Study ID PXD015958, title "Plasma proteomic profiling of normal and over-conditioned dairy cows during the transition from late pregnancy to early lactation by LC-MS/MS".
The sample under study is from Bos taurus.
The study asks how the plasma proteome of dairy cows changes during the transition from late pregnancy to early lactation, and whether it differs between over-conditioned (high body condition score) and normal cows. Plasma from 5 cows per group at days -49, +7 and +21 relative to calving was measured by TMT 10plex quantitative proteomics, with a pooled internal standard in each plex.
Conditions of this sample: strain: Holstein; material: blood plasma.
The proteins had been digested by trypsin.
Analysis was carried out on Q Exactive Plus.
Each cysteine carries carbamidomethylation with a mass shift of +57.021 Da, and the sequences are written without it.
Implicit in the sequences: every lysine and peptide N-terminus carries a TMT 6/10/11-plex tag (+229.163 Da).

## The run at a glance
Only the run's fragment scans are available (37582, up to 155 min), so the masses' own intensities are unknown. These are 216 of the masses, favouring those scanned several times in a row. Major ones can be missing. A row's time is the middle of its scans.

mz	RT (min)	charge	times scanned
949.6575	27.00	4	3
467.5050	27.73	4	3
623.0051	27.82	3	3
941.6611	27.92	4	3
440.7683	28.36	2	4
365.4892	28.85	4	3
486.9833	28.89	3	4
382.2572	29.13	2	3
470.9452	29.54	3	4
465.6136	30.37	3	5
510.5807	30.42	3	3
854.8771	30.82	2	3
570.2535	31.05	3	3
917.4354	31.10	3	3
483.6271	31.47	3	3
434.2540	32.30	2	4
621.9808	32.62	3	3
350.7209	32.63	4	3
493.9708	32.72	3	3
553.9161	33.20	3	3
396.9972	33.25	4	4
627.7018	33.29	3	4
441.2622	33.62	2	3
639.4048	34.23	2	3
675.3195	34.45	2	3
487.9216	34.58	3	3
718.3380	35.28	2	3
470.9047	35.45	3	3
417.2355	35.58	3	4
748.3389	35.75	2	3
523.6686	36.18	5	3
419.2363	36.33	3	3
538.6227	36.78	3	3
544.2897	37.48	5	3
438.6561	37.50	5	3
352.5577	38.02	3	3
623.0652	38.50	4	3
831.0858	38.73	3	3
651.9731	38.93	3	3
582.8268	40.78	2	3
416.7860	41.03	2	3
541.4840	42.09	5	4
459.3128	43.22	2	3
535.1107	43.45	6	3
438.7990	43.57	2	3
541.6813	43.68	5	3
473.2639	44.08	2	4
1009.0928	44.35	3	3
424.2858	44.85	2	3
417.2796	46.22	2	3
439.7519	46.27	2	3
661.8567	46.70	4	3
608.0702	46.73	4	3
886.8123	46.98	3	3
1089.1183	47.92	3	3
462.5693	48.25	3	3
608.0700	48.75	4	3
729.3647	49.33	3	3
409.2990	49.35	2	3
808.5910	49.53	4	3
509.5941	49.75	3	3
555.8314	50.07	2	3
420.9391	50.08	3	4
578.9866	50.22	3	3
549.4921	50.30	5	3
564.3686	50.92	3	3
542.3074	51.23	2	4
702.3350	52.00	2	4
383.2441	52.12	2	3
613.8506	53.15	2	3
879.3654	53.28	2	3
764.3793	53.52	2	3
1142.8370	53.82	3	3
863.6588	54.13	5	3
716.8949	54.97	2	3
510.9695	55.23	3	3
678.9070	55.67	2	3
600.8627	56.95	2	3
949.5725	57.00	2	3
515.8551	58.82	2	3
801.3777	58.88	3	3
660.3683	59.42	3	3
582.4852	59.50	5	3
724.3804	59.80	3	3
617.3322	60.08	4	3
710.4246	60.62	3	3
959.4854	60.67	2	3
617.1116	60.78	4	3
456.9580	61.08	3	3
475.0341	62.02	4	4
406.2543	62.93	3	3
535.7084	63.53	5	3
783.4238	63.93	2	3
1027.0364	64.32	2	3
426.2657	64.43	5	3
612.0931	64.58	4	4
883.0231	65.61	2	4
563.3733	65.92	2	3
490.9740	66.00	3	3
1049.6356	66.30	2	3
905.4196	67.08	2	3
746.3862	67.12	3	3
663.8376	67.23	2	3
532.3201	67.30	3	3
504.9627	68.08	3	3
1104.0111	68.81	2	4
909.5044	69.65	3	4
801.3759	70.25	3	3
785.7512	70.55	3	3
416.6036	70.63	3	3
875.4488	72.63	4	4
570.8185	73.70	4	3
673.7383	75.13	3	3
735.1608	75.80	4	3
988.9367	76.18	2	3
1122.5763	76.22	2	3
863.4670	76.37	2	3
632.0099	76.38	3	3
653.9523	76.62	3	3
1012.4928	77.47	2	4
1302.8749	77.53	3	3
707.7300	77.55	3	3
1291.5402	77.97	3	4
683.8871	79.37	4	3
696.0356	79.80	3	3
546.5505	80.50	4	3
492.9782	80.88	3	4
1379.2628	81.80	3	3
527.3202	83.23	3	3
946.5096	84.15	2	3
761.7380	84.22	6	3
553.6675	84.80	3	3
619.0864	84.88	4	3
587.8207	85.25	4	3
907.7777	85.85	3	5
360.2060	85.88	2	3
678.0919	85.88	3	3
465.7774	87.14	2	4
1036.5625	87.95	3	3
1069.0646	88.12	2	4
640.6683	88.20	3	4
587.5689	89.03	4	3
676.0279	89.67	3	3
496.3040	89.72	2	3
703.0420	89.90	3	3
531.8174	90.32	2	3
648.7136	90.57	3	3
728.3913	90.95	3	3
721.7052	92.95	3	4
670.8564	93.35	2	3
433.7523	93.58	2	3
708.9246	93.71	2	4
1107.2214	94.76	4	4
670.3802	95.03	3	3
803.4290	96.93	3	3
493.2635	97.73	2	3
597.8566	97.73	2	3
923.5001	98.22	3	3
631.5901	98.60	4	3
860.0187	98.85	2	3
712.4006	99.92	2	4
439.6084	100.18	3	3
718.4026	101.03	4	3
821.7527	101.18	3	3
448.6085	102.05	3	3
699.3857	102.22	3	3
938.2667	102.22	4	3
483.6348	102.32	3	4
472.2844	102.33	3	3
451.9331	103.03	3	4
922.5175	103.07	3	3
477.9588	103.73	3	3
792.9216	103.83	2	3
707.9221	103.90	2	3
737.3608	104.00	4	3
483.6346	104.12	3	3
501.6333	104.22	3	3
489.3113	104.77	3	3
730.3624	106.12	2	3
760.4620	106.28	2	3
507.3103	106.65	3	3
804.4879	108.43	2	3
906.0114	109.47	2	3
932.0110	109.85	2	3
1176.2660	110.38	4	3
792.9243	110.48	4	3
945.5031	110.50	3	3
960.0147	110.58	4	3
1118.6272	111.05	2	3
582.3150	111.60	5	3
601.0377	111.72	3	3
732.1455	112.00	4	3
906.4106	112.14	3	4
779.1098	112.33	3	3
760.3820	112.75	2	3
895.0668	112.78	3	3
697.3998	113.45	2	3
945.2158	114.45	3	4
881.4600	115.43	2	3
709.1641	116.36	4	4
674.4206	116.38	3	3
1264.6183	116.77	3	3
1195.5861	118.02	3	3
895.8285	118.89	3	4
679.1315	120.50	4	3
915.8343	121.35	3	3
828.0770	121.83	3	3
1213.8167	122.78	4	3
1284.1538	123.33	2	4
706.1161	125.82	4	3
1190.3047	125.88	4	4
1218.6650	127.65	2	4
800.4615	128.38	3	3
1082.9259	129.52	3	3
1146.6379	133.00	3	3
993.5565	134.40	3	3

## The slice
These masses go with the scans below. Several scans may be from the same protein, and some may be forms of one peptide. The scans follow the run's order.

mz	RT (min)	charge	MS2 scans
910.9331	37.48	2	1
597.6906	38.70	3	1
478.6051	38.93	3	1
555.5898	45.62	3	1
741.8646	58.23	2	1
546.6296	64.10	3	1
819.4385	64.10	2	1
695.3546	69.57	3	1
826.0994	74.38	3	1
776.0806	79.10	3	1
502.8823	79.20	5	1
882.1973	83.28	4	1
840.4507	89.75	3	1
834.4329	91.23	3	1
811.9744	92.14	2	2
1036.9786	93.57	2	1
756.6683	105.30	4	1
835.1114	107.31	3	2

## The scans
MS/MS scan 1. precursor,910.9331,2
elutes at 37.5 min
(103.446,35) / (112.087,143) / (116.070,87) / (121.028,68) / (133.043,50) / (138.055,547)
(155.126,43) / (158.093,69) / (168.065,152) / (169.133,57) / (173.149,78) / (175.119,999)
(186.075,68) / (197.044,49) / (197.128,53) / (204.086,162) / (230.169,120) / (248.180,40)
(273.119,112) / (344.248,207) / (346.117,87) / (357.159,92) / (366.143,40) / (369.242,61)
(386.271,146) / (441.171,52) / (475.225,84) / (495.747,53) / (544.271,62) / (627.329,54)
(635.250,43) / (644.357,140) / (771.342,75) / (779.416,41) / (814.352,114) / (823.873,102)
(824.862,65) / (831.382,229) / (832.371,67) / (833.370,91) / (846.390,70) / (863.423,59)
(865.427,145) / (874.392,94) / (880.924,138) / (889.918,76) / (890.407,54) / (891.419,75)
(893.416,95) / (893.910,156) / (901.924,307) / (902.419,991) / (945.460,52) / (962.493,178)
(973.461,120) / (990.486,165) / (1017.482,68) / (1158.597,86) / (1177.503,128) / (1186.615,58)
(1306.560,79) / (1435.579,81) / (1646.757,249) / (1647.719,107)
Likeliest peptide: REECSVPVCGQDR
Confidence: firm, 99%
Protein: Prothrombin (F2, P00735)
Ion assignments: 112.087 (imm(R-17)), 133.043 (imm(C(cam))), 158.093 (y1-17), 169.133 (VP-28 internal), 175.119 (y1), 197.128 (VP internal), 230.169 (intact tag), 273.119 (y2-17), 346.117 (CGQ internal), 357.159 (PVC internal), 386.271 (b1), 475.225 (y4), 495.747 (b6^2), 544.271 (b7^2), 627.329 (b3-17), 635.250 (y5), 644.357 (b3), 814.352 (y7-17), 823.873 (b12^2), 831.382 (y7), 863.423 (a5), 874.392 (b5-17), 891.419 (b5), 901.924 (precursor-18^2), 902.419 (precursor-17^2), 962.493 (a6), 973.461 (b6-17), 990.486 (b6), 1017.482 (y9), 1177.503 (y10), 1186.615 (b8), 1306.560 (y11), 1435.579 (y12), 1646.757 (b12)

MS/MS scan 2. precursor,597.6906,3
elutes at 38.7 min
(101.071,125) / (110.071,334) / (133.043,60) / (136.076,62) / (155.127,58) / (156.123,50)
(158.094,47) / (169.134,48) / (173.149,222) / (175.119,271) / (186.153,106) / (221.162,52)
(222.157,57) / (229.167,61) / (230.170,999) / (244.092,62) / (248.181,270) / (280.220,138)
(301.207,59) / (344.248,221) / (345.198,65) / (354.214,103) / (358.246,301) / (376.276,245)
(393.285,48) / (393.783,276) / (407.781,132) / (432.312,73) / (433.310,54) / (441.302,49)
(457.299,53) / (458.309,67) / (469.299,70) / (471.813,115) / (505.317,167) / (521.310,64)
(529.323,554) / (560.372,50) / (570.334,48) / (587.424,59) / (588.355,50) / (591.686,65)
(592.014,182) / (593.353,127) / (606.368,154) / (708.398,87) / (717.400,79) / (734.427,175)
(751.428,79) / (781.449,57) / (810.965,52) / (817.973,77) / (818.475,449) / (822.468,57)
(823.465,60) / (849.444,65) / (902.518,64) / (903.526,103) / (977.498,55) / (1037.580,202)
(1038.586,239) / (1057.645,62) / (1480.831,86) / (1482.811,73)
Likeliest peptide: KQVQDQTEK
Confidence: firm, 99%
Protein: Prothrombin (F2, P00735)
Ion assignments: 101.071 (imm(Q)), 230.170 (intact tag), 358.246 (b2^2), 376.276 (y1), 407.781 (b3^2), 471.813 (b4^2), 505.317 (y2), 529.323 (b5^2), 587.424 (b1), 588.355 (y3-18), 591.686 (precursor-18^3), 592.014 (precursor-17^3), 593.353 (b6^2), 606.368 (y3), 708.398 (b8^2), 717.400 (y4-17), 734.427 (y4), 849.444 (y5), 977.498 (y6), 1057.645 (b5)

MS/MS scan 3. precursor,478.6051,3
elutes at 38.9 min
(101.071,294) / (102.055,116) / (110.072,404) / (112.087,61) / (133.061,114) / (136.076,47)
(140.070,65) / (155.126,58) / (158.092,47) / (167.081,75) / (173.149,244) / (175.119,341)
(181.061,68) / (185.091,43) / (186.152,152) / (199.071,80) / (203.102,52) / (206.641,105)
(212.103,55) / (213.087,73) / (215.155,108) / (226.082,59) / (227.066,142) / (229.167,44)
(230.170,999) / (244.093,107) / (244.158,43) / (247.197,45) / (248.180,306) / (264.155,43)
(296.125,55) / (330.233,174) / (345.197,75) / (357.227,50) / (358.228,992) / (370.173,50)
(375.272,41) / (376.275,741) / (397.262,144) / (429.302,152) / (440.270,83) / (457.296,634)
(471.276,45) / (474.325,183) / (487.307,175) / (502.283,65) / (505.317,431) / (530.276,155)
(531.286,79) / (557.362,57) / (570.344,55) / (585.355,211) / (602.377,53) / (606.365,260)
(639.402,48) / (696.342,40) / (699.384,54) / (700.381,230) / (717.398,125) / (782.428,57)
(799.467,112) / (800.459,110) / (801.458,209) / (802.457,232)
Against scan 2, the neutral mass is about 357.26 Da lighter. Recurring here: that scan's y1, y2 and y3. Moved by the same mass: that scan's b5 to 700.381 (b4 here).
Likeliest peptide: QVQDQTEK
Confidence: firm, 99%
Protein: Prothrombin (F2, P00735)
Ion assignments: 101.071 (imm(Q)), 102.055 (imm(E)), 230.170 (intact tag), 244.093 (QD internal), 244.158 (y2-18^2), 330.233 (a1), 358.228 (b1), 376.275 (y1), 429.302 (a2), 440.270 (b2-17), 457.296 (b2), 487.307 (y2-18), 505.317 (y2), 530.276 (y7-17^2), 557.362 (a3), 585.355 (b3), 606.365 (y3), 700.381 (b4), 717.398 (y4-17)

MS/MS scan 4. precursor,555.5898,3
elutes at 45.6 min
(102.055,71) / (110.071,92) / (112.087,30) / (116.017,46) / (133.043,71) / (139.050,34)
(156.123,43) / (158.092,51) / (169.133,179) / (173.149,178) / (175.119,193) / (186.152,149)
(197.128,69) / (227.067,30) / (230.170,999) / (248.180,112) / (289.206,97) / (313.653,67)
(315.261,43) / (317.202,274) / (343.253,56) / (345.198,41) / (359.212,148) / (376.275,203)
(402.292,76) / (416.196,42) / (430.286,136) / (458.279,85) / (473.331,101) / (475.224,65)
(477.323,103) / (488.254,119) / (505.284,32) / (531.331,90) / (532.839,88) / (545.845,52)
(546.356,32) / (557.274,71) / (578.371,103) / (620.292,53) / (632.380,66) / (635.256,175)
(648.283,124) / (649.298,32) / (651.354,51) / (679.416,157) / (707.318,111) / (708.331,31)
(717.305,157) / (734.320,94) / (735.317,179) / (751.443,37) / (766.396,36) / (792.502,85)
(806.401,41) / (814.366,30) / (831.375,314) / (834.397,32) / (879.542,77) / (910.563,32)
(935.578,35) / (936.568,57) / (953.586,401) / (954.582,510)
Relative to scan 1, this peptide measures about 156.10 Da lighter. The peaks in common include scan 1's y1, y4, y5 and y7. Moved by the same mass: that scan's b3 to 488.254 (b2 here), b5 to 735.317 (b4 here).
Likeliest peptide: EECSVPVCGQDR
Confidence: firm, 99%
Protein: Prothrombin (F2, P00735)
Ion assignments: 102.055 (imm(E)), 112.087 (imm(R-17)), 133.043 (imm(C(cam))), 158.092 (y1-17), 175.119 (y1), 230.170 (intact tag), 359.212 (b1), 416.196 (y7^2), 475.224 (y4), 488.254 (b2), 620.292 (a3), 635.256 (y5), 648.283 (b3), 707.318 (a4), 717.305 (b4-18), 734.320 (y6), 735.317 (b4), 831.375 (y7)

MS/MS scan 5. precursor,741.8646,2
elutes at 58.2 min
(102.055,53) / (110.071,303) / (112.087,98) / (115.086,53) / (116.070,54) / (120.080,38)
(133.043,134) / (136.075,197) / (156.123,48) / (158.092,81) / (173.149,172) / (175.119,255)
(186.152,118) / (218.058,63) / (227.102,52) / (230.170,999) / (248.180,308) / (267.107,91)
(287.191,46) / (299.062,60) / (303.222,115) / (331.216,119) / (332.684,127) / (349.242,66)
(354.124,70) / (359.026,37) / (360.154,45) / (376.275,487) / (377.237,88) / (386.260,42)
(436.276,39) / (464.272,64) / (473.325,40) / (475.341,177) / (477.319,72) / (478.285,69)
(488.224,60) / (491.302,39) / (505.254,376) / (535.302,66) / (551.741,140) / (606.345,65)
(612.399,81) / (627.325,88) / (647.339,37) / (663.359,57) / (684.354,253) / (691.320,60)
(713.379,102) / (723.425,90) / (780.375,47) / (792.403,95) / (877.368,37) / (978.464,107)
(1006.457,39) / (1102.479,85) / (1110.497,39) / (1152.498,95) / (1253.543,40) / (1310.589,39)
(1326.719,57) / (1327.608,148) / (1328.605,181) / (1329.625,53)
Likeliest peptide: TFGAGEADCGLR
Confidence: firm, 99%
Protein: Prothrombin (F2, P00735)
Ion assignments: 102.055 (imm(E)), 112.087 (imm(R-17)), 120.080 (imm(F)), 133.043 (imm(C(cam))), 158.092 (y1-17), 175.119 (y1), 230.170 (intact tag), 303.222 (a1), 331.216 (b1), 478.285 (b2), 488.224 (y4-17), 505.254 (y4), 535.302 (b3), 606.345 (b4), 663.359 (b5), 691.320 (y6), 792.403 (b6), 877.368 (y8), 978.464 (b8), 1152.498 (y11)

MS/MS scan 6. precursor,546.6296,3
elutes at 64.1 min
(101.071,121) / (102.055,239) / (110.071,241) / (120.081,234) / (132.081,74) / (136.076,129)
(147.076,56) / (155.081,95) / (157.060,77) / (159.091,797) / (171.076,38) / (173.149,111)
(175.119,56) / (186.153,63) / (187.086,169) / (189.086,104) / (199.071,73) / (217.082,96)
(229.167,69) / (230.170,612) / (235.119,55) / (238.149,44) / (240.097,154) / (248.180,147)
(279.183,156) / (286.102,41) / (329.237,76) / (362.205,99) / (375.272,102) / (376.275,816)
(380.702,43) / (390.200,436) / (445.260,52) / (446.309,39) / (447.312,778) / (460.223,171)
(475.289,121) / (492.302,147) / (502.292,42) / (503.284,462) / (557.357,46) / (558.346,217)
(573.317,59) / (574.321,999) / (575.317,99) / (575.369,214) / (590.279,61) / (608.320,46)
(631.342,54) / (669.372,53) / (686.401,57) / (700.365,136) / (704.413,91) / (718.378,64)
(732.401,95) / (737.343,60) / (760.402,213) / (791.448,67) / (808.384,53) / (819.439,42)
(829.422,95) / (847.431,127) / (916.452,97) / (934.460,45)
Likeliest peptide: CLAWSSEQAK
Confidence: firm, 99%
Protein: Prothrombin (F2, P00735)
Ion assignments: 101.071 (imm(Q)), 102.055 (imm(E)), 159.091 (imm(W)), 189.086 (SE-28 internal), 199.071 (SE-18 internal), 217.082 (SE internal), 230.170 (intact tag), 362.205 (a1), 376.275 (y1), 390.200 (b1), 447.312 (y2), 475.289 (a2), 503.284 (b2), 557.357 (y3-18), 558.346 (y3-17), 574.321 (b3), 575.369 (y3), 686.401 (y4-18), 704.413 (y4), 732.401 (a4), 760.402 (b4), 791.448 (y5), 819.439 (precursor^2), 829.422 (b5-18), 847.431 (b5), 916.452 (b6-18), 934.460 (b6)

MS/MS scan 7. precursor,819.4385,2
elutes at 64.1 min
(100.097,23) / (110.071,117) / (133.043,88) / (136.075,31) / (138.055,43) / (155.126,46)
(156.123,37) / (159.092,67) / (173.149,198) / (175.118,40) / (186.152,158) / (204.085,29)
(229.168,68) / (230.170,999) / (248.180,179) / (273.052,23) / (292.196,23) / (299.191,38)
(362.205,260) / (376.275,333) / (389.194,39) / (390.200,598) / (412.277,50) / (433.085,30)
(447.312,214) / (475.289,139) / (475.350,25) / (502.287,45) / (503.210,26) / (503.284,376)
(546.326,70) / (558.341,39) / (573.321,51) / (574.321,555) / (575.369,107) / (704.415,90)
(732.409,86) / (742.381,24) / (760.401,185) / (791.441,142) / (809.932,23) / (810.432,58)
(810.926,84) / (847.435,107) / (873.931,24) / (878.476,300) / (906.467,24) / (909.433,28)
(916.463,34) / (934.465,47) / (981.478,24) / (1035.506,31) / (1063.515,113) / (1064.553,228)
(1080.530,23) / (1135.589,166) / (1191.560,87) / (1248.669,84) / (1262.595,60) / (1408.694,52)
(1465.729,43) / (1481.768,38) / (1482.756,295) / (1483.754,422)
The same neutral mass as scan 6, at another charge and at about the same time. The peaks in common include that scan's b4, b5, b6, y1, y2, y3, y4 and y5.
Likeliest peptide: CLAWSSEQAK
Confidence: firm, 99%
Protein: Prothrombin (F2, P00735)
Ion assignments: 133.043 (imm(C(cam))), 159.092 (imm(W)), 230.170 (intact tag), 362.205 (a1), 376.275 (y1), 390.200 (b1), 447.312 (y2), 475.289 (a2), 503.284 (b2), 546.326 (a3), 558.341 (y3-17), 574.321 (b3), 575.369 (y3), 704.415 (y4), 732.409 (a4), 742.381 (b4-18), 760.401 (b4), 791.441 (y5), 810.432 (precursor-18^2), 810.926 (precursor-17^2), 847.435 (b5), 878.476 (y6), 906.467 (a6), 916.463 (b6-18), 934.465 (b6), 1035.506 (a7), 1063.515 (b7), 1064.553 (y7), 1135.589 (y8), 1191.560 (b8), 1248.669 (y9), 1262.595 (b9)

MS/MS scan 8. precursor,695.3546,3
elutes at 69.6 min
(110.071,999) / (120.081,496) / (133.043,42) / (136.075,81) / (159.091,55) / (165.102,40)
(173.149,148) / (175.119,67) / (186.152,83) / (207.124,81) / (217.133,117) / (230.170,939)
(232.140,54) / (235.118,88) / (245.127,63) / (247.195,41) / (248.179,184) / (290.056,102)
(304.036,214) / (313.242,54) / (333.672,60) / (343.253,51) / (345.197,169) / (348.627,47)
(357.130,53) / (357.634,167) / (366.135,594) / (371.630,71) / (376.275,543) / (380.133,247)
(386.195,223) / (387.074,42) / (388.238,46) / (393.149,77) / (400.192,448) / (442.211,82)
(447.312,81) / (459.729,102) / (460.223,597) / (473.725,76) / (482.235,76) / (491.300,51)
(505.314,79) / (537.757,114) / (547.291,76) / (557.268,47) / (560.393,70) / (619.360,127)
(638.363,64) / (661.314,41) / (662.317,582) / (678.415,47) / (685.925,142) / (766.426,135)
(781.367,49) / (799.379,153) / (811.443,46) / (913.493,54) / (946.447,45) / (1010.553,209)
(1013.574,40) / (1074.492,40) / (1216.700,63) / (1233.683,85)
Likeliest peptide: TSEDHFQPFFNEK
Confidence: firm, 99%
Protein: Prothrombin (F2, P00735)
Ion assignments: 110.071 (imm(H)), 120.081 (imm(F)), 217.133 (PF-28 internal), 230.170 (intact tag), 245.127 (PF internal), 376.275 (y1), 400.192 (b5^2), 473.725 (b6^2), 505.314 (y2), 537.757 (b7^2), 547.291 (b3), 619.360 (y3), 662.317 (b4), 766.426 (y4), 781.367 (b5-18), 799.379 (b5), 913.493 (y5), 946.447 (b6), 1010.553 (y6), 1074.492 (b7)

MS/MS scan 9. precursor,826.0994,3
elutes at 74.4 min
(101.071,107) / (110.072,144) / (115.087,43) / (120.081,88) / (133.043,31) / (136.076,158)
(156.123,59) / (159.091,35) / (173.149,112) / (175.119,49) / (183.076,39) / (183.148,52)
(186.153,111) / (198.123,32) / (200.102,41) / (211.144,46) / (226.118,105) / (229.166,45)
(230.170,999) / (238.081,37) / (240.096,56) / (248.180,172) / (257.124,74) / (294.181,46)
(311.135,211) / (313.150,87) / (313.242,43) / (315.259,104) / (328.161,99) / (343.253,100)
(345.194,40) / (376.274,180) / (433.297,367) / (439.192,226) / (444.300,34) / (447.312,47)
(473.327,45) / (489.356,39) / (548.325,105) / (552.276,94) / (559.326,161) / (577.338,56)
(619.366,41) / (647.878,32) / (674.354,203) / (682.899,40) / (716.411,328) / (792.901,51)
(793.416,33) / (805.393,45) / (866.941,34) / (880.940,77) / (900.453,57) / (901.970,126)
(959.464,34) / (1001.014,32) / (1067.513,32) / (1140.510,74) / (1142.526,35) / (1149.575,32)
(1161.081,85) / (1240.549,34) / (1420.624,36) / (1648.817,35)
Likeliest peptide: ITDN[+0.9840]MFCAGYKPGEGK
Confidence: firm, 99%
Protein: Prothrombin (F2, P00735)
Ion assignments: 120.081 (imm(F)), 133.043 (imm(C(cam))), 136.076 (imm(Y)), 230.170 (intact tag), 315.259 (a1), 343.253 (b1), 376.274 (y1), 433.297 (y2), 444.300 (b2), 559.326 (b3), 674.354 (b4), 682.899 (y9^2), 716.411 (y5), 805.393 (b5), 880.940 (b11^2), 901.970 (y12^2), 1067.513 (y15^2), 1240.549 (b9)

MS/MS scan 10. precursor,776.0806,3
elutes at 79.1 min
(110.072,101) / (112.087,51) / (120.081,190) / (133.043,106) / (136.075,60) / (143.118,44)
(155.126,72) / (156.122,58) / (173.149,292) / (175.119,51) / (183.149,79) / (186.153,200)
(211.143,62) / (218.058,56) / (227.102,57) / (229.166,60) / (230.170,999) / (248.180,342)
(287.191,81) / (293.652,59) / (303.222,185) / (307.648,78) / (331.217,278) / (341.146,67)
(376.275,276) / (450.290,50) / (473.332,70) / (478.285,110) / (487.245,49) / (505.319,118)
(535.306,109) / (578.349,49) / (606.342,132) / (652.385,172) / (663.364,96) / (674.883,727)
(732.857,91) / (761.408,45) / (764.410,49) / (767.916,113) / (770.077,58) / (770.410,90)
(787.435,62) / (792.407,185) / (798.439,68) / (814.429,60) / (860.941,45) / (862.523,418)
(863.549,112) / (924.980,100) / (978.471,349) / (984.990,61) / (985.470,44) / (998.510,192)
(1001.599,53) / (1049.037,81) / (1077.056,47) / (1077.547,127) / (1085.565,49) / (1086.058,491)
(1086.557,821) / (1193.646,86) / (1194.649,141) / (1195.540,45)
Compared with scan 5, the neutral mass is about 843.51 Da heavier. Shared peaks include that scan's b1, b2, b3, b4, b5, b6 and b8.
Likeliest peptide: TFGAGEADCGLRPLFEK
Confidence: firm, 99%
Protein: Prothrombin (F2, P00735)
Ion assignments: 112.087 (imm(R-17)), 120.081 (imm(F)), 133.043 (imm(C(cam))), 183.149 (PL-28 internal), 211.143 (PL internal), 218.058 (CG internal), 230.170 (intact tag), 303.222 (a1), 331.217 (b1), 376.275 (y1), 450.290 (a2), 478.285 (b2), 487.245 (CGLR internal), 505.319 (y2), 535.306 (b3), 578.349 (a4), 606.342 (b4), 652.385 (y3), 663.364 (b5), 674.883 (y9^2), 732.857 (b12^2), 764.410 (a6), 767.916 (y11^2), 770.077 (precursor-18^3), 770.410 (precursor-17^3), 792.407 (b6), 860.941 (y13^2), 862.523 (y5), 924.980 (y15^2), 978.471 (b8), 998.510 (y16^2), 1001.599 (y6-17)

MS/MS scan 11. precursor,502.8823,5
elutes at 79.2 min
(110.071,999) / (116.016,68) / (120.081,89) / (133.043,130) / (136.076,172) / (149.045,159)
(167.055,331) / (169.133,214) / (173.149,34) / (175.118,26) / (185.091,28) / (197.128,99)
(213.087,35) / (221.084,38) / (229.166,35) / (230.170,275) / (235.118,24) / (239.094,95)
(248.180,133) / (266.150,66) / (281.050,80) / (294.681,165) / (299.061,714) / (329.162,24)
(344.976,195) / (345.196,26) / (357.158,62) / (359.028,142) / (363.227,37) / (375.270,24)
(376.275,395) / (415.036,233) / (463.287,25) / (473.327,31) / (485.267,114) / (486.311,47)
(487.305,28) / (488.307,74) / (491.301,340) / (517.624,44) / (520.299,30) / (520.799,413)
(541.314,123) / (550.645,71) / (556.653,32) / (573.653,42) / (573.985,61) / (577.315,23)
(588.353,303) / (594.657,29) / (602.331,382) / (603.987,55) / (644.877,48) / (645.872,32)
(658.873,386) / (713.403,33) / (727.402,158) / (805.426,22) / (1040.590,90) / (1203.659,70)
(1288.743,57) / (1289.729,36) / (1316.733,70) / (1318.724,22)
Likeliest peptide: RPIELSDYIHPVCLPDK
Confidence: firm, 99%
Protein: Prothrombin (F2, P00735)
Ion assignments: 110.071 (imm(H)), 133.043 (imm(C(cam))), 136.076 (imm(Y)), 169.133 (PV-28 internal), 185.091 (PD-28 internal), 197.128 (PV internal), 213.087 (PD internal), 230.170 (intact tag), 235.118 (HP internal), 294.681 (y3^2), 357.158 (PVC internal), 363.227 (b4^2), 376.275 (y1), 463.287 (b6^2), 485.267 (b10^3), 491.301 (y2), 517.624 (b11^3), 520.299 (y7-18^2), 520.799 (b7^2), 550.645 (b12^3), 588.353 (y3), 602.331 (b8^2), 603.987 (b13^3), 658.873 (b9^2), 727.402 (b10^2), 1040.590 (b7), 1203.659 (b8), 1288.743 (a9), 1289.729 (y9-18), 1316.733 (b9)

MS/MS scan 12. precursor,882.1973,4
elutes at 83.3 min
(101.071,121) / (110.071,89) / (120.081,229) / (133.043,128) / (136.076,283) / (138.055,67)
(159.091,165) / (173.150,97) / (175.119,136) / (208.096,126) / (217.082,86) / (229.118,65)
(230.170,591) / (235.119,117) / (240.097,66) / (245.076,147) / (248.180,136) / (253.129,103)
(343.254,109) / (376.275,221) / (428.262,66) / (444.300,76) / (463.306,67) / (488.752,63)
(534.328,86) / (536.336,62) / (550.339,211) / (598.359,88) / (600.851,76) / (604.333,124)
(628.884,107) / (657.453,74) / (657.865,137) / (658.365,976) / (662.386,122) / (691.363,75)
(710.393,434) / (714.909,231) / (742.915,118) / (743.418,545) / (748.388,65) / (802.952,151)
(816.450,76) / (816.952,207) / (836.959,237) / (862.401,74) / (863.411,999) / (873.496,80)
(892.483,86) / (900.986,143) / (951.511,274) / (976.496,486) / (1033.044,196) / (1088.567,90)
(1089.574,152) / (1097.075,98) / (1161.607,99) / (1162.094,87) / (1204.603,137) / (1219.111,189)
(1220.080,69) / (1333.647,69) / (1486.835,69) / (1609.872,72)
Likeliest peptide: ITCSGDLLDEQYTQWYQQKPGQGPVR
Confidence: firm, 99%
Protein: Ig-like domain-containing protein (A0AAA9SGJ8)
Ion assignments: 101.071 (imm(Q)), 133.043 (imm(C(cam))), 136.076 (imm(Y)), 159.091 (imm(W)), 175.119 (y1), 217.082 (DE-28 internal), 229.118 (DL internal), 230.170 (intact tag), 245.076 (DE internal), 343.254 (b1), 428.262 (y4), 444.300 (b2), 534.328 (y8^2), 598.359 (y9^2), 604.333 (b3), 662.386 (y10^2), 691.363 (b4), 710.393 (y7), 748.388 (b5), 836.959 (y12^2), 863.411 (b6), 892.483 (y13-17^2), 900.986 (y13^2), 951.511 (y14^2), 976.496 (b7), 1033.044 (y15^2), 1088.567 (y16-17^2), 1089.574 (b8), 1097.075 (y16^2), 1204.603 (b9), 1219.111 (y18^2), 1333.647 (b10), 1486.835 (y11)

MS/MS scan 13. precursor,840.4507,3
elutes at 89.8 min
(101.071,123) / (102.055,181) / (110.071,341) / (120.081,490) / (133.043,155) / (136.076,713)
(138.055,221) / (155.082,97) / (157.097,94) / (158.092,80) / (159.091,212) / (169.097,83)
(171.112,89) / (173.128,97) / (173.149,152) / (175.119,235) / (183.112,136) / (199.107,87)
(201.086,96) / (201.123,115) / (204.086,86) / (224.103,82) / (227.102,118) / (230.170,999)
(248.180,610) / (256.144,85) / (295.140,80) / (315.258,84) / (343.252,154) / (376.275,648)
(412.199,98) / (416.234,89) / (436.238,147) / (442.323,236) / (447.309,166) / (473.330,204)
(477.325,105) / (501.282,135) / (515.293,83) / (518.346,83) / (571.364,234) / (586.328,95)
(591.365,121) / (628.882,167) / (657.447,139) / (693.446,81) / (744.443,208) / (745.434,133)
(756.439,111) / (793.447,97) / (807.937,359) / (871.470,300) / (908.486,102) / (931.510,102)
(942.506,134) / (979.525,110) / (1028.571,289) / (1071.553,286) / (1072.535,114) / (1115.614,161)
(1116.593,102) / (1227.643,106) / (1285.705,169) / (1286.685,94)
Likeliest peptide: IVEGQDAEVGLSP[+15.9949]WQVMLFR
Confidence: tentative, 45%
Other candidates: IVEGQDAEVGLSPWQVM[+15.9949]LFR (speculative, 20%); IVEGQDAEVGLSPW[+15.9949]QVMLFR (speculative, 15%)
The site of the modification is ambiguous.
Protein: Prothrombin (F2, P00735), if the peptide is right
Ion assignments, taking the likeliest candidate: 101.071 (imm(Q)), 102.055 (imm(E)), 120.081 (imm(F)), 158.092 (y1-17), 159.091 (imm(W)), 175.119 (y1), 230.170 (intact tag), 315.258 (a1), 343.252 (b1), 442.323 (b2), 571.364 (b3), 756.439 (b5), 793.447 (y6), 871.470 (b6), 942.506 (b7), 979.525 (y7), 1071.553 (b8), 1227.643 (b10)

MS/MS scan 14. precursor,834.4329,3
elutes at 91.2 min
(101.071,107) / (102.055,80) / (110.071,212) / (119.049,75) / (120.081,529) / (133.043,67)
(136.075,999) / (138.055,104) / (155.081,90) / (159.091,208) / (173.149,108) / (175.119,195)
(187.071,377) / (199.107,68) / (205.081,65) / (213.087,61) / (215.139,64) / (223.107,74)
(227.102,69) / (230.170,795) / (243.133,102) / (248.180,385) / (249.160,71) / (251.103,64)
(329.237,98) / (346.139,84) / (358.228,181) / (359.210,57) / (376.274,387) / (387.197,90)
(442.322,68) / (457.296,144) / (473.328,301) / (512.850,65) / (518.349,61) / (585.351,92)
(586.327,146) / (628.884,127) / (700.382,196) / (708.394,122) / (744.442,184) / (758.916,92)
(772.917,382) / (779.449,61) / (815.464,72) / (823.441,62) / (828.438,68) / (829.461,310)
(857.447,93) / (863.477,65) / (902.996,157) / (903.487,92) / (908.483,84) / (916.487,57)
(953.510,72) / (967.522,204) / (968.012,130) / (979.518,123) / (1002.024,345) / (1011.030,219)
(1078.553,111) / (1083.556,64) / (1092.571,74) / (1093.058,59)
Relative to scan 3, this peptide measures about 1067.48 Da heavier. Shared peaks include that scan's b1, b2, b3 and b4.
Likeliest peptide: QVQDQTEKELFESYIEG
Confidence: firm, 99%
Protein: Prothrombin (F2, P00735)
Ion assignments: 101.071 (imm(Q)), 102.055 (imm(E)), 120.081 (imm(F)), 136.075 (imm(Y)), 187.071 (y2-18), 205.081 (y2), 215.139 (EL-28 internal), 223.107 (SY-28 internal), 230.170 (intact tag), 243.133 (EL internal), 251.103 (SY internal), 358.228 (b1), 457.296 (b2), 585.351 (b3), 700.382 (b4), 708.394 (b8^2), 772.917 (b9^2), 828.438 (b5), 829.461 (b10^2), 902.996 (b11^2), 967.522 (b12^2), 1002.024 (b13-18^2), 1011.030 (b13^2), 1083.556 (b14-18^2), 1092.571 (b14^2)

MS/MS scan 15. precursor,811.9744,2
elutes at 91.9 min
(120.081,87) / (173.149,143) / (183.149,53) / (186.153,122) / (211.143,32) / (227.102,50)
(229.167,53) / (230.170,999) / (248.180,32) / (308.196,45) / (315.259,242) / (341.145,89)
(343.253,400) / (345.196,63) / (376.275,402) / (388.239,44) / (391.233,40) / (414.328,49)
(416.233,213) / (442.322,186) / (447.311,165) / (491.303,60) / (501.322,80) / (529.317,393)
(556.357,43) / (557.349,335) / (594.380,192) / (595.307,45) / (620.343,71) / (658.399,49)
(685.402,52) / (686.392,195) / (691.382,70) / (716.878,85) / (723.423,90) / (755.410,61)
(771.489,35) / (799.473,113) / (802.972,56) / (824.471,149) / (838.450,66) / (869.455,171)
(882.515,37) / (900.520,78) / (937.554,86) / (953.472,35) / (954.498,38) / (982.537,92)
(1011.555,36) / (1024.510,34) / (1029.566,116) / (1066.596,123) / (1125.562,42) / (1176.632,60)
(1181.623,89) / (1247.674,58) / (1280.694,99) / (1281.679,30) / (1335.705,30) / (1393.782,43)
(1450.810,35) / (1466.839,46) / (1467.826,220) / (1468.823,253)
Likeliest peptide: not identified

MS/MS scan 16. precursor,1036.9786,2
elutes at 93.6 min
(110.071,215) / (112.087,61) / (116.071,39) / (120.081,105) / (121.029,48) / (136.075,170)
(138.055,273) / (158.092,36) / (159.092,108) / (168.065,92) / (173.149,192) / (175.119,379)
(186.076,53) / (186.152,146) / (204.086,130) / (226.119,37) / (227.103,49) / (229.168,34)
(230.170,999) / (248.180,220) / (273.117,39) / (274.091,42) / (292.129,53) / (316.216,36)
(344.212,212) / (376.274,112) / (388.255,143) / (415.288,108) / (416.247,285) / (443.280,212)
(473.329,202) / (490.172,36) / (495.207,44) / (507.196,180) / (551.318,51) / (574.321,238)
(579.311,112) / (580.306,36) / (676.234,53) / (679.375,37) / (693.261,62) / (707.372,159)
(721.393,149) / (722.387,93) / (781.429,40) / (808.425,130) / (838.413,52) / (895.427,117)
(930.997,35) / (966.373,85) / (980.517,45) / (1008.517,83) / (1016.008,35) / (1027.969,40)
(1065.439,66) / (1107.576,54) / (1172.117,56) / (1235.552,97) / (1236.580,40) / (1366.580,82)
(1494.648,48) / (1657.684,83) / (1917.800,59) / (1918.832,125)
Likeliest peptide: WYQMGIVSWGEGCDR
Confidence: firm, 99%
Protein: Prothrombin (F2, P00735)
Ion assignments: 112.087 (imm(R-17)), 136.075 (imm(Y)), 158.092 (y1-17), 159.092 (imm(W)), 175.119 (y1), 230.170 (intact tag), 273.117 (y2-17), 388.255 (a1), 416.247 (b1), 490.172 (y4-17), 507.196 (y4), 551.318 (a2), 579.311 (b2), 676.234 (y6-17), 679.375 (a3), 693.261 (y6), 707.372 (b3), 838.413 (b4), 895.427 (b5), 966.373 (y8), 980.517 (a6), 1008.517 (b6), 1027.969 (precursor-18^2), 1065.439 (y9), 1107.576 (b7), 1235.552 (y11), 1366.580 (y12), 1494.648 (y13), 1657.684 (y14)

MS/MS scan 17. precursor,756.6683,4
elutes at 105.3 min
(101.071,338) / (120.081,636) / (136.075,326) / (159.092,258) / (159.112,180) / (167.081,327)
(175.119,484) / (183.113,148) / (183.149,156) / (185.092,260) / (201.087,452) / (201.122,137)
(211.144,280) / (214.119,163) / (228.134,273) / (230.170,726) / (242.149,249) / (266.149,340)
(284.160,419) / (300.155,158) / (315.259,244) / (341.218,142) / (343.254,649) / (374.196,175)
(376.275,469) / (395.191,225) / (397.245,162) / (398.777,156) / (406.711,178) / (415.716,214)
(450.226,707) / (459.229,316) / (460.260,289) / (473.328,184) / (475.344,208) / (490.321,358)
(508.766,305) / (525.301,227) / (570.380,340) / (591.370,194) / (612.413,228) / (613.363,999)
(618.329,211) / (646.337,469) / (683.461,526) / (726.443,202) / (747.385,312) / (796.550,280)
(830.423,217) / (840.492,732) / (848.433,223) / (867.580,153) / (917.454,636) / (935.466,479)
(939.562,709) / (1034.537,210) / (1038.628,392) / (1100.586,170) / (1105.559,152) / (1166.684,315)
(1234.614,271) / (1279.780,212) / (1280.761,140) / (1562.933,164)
Likeliest peptide: ETWTTSVAEVQPSVLQVVNLPLVER
Confidence: firm, 99%
Protein: Prothrombin (F2, P00735)
Ion assignments: 101.071 (imm(Q)), 159.092 (imm(W)), 175.119 (y1), 230.170 (intact tag), 266.149 (PSV-18 internal), 284.160 (PSV internal), 300.155 (VAE internal), 341.218 (VLQ internal), 397.245 (PSVL internal), 460.260 (b2), 525.301 (PSVLQ internal), 613.363 (y5), 646.337 (b3), 726.443 (y6), 747.385 (b4), 830.423 (b5-18), 840.492 (y7), 848.433 (b5), 917.454 (b6-18), 935.466 (b6), 939.562 (y8), 1034.537 (b7), 1038.628 (y9), 1105.559 (b8), 1166.684 (y10), 1234.614 (b9), 1279.780 (y11), 1562.933 (y14)

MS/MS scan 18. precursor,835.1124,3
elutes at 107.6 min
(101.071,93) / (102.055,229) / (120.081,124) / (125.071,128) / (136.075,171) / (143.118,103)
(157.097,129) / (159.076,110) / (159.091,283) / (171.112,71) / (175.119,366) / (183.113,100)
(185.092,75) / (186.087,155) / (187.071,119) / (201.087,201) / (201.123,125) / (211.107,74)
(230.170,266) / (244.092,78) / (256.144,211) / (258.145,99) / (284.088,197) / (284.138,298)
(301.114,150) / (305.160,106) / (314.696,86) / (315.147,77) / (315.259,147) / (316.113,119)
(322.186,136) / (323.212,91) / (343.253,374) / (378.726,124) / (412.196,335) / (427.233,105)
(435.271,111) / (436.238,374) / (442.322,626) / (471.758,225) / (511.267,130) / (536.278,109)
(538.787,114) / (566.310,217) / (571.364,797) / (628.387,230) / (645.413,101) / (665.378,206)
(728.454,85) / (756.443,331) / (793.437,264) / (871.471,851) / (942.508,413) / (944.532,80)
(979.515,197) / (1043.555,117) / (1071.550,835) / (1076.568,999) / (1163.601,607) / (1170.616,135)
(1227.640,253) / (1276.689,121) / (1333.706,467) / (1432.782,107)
Likeliest peptide: IVEGQDAEVGLSPWQVMLFR
Confidence: firm, 99%
Protein: Prothrombin (F2, P00735)
Ion assignments: 101.071 (imm(Q)), 102.055 (imm(E)), 120.081 (imm(F)), 143.118 (GL-28 internal), 157.097 (VG internal), 159.076 (EG-28 internal), 159.091 (imm(W)), 171.112 (GL internal), 175.119 (y1), 183.113 (LS-18 internal), 185.092 (SP internal), 186.087 (GQ internal), 187.071 (EG internal), 201.087 (AE internal), 201.123 (LS internal), 230.170 (intact tag), 244.092 (QD internal), 256.144 (PW-28 internal), 258.145 (GLS internal), 284.138 (PW internal), 301.114 (GQD internal), 305.160 (y2-17), 315.147 (WQ internal), 315.259 (a1), 316.113 (DAE internal), 322.186 (y2), 343.253 (b1), 412.196 (PWQ internal), 435.271 (y3), 442.322 (b2), 511.267 (PWQV internal), 538.787 (y8^2), 566.310 (y4), 571.364 (b3), 628.387 (b4), 665.378 (y5), 728.454 (a5), 756.443 (b5), 793.437 (y6), 871.471 (b6), 942.508 (b7), 979.515 (y7), 1043.555 (a8), 1071.550 (b8), 1076.568 (y8), 1163.601 (y9), 1170.616 (b9), 1227.640 (b10), 1276.689 (y10), 1333.706 (y11), 1432.782 (y12)

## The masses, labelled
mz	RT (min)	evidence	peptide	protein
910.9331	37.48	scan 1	REECSVPVCGQDR	F2
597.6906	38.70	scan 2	KQVQDQTEK	F2
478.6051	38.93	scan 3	QVQDQTEK	F2
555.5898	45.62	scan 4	EECSVPVCGQDR	F2
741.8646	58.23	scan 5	TFGAGEADCGLR	F2
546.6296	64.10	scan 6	CLAWSSEQAK	F2
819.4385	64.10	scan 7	CLAWSSEQAK	F2
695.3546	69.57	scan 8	TSEDHFQPFFNEK	F2
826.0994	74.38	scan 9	ITDN[+0.9840]MFCAGYKPGEGK	F2
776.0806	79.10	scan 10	TFGAGEADCGLRPLFEK	F2
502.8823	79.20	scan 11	RPIELSDYIHPVCLPDK	F2
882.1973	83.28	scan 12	ITCSGDLLDEQYTQWYQQKPGQGPVR	Ig-like domain-containing protein (A0AAA9SGJ8)
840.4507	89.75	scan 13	IVEGQDAEVGLSP[+15.9949]WQVMLFR (only a guess)	F2, if the peptide is right
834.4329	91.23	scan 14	QVQDQTEKELFESYIEG	F2
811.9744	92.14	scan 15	unknown	-
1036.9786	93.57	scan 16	WYQMGIVSWGEGCDR	F2
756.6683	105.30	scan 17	ETWTTSVAEVQPSVLQVVNLPLVER	F2
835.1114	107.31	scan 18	IVEGQDAEVGLSPWQVMLFR	F2

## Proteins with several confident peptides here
- Scans 1, 2, 3, 4, 5, 6, 7, 8, 9, 10, 11, 14, 16, 17 and 18: 14 peptides of Prothrombin (F2, P00735). These scans cover residues 179-191, 235-244, 318-365, 367-386, 473-489, 512-536, 547-562 and 585-599 of its 625 residues. Scan 13 may belong here too.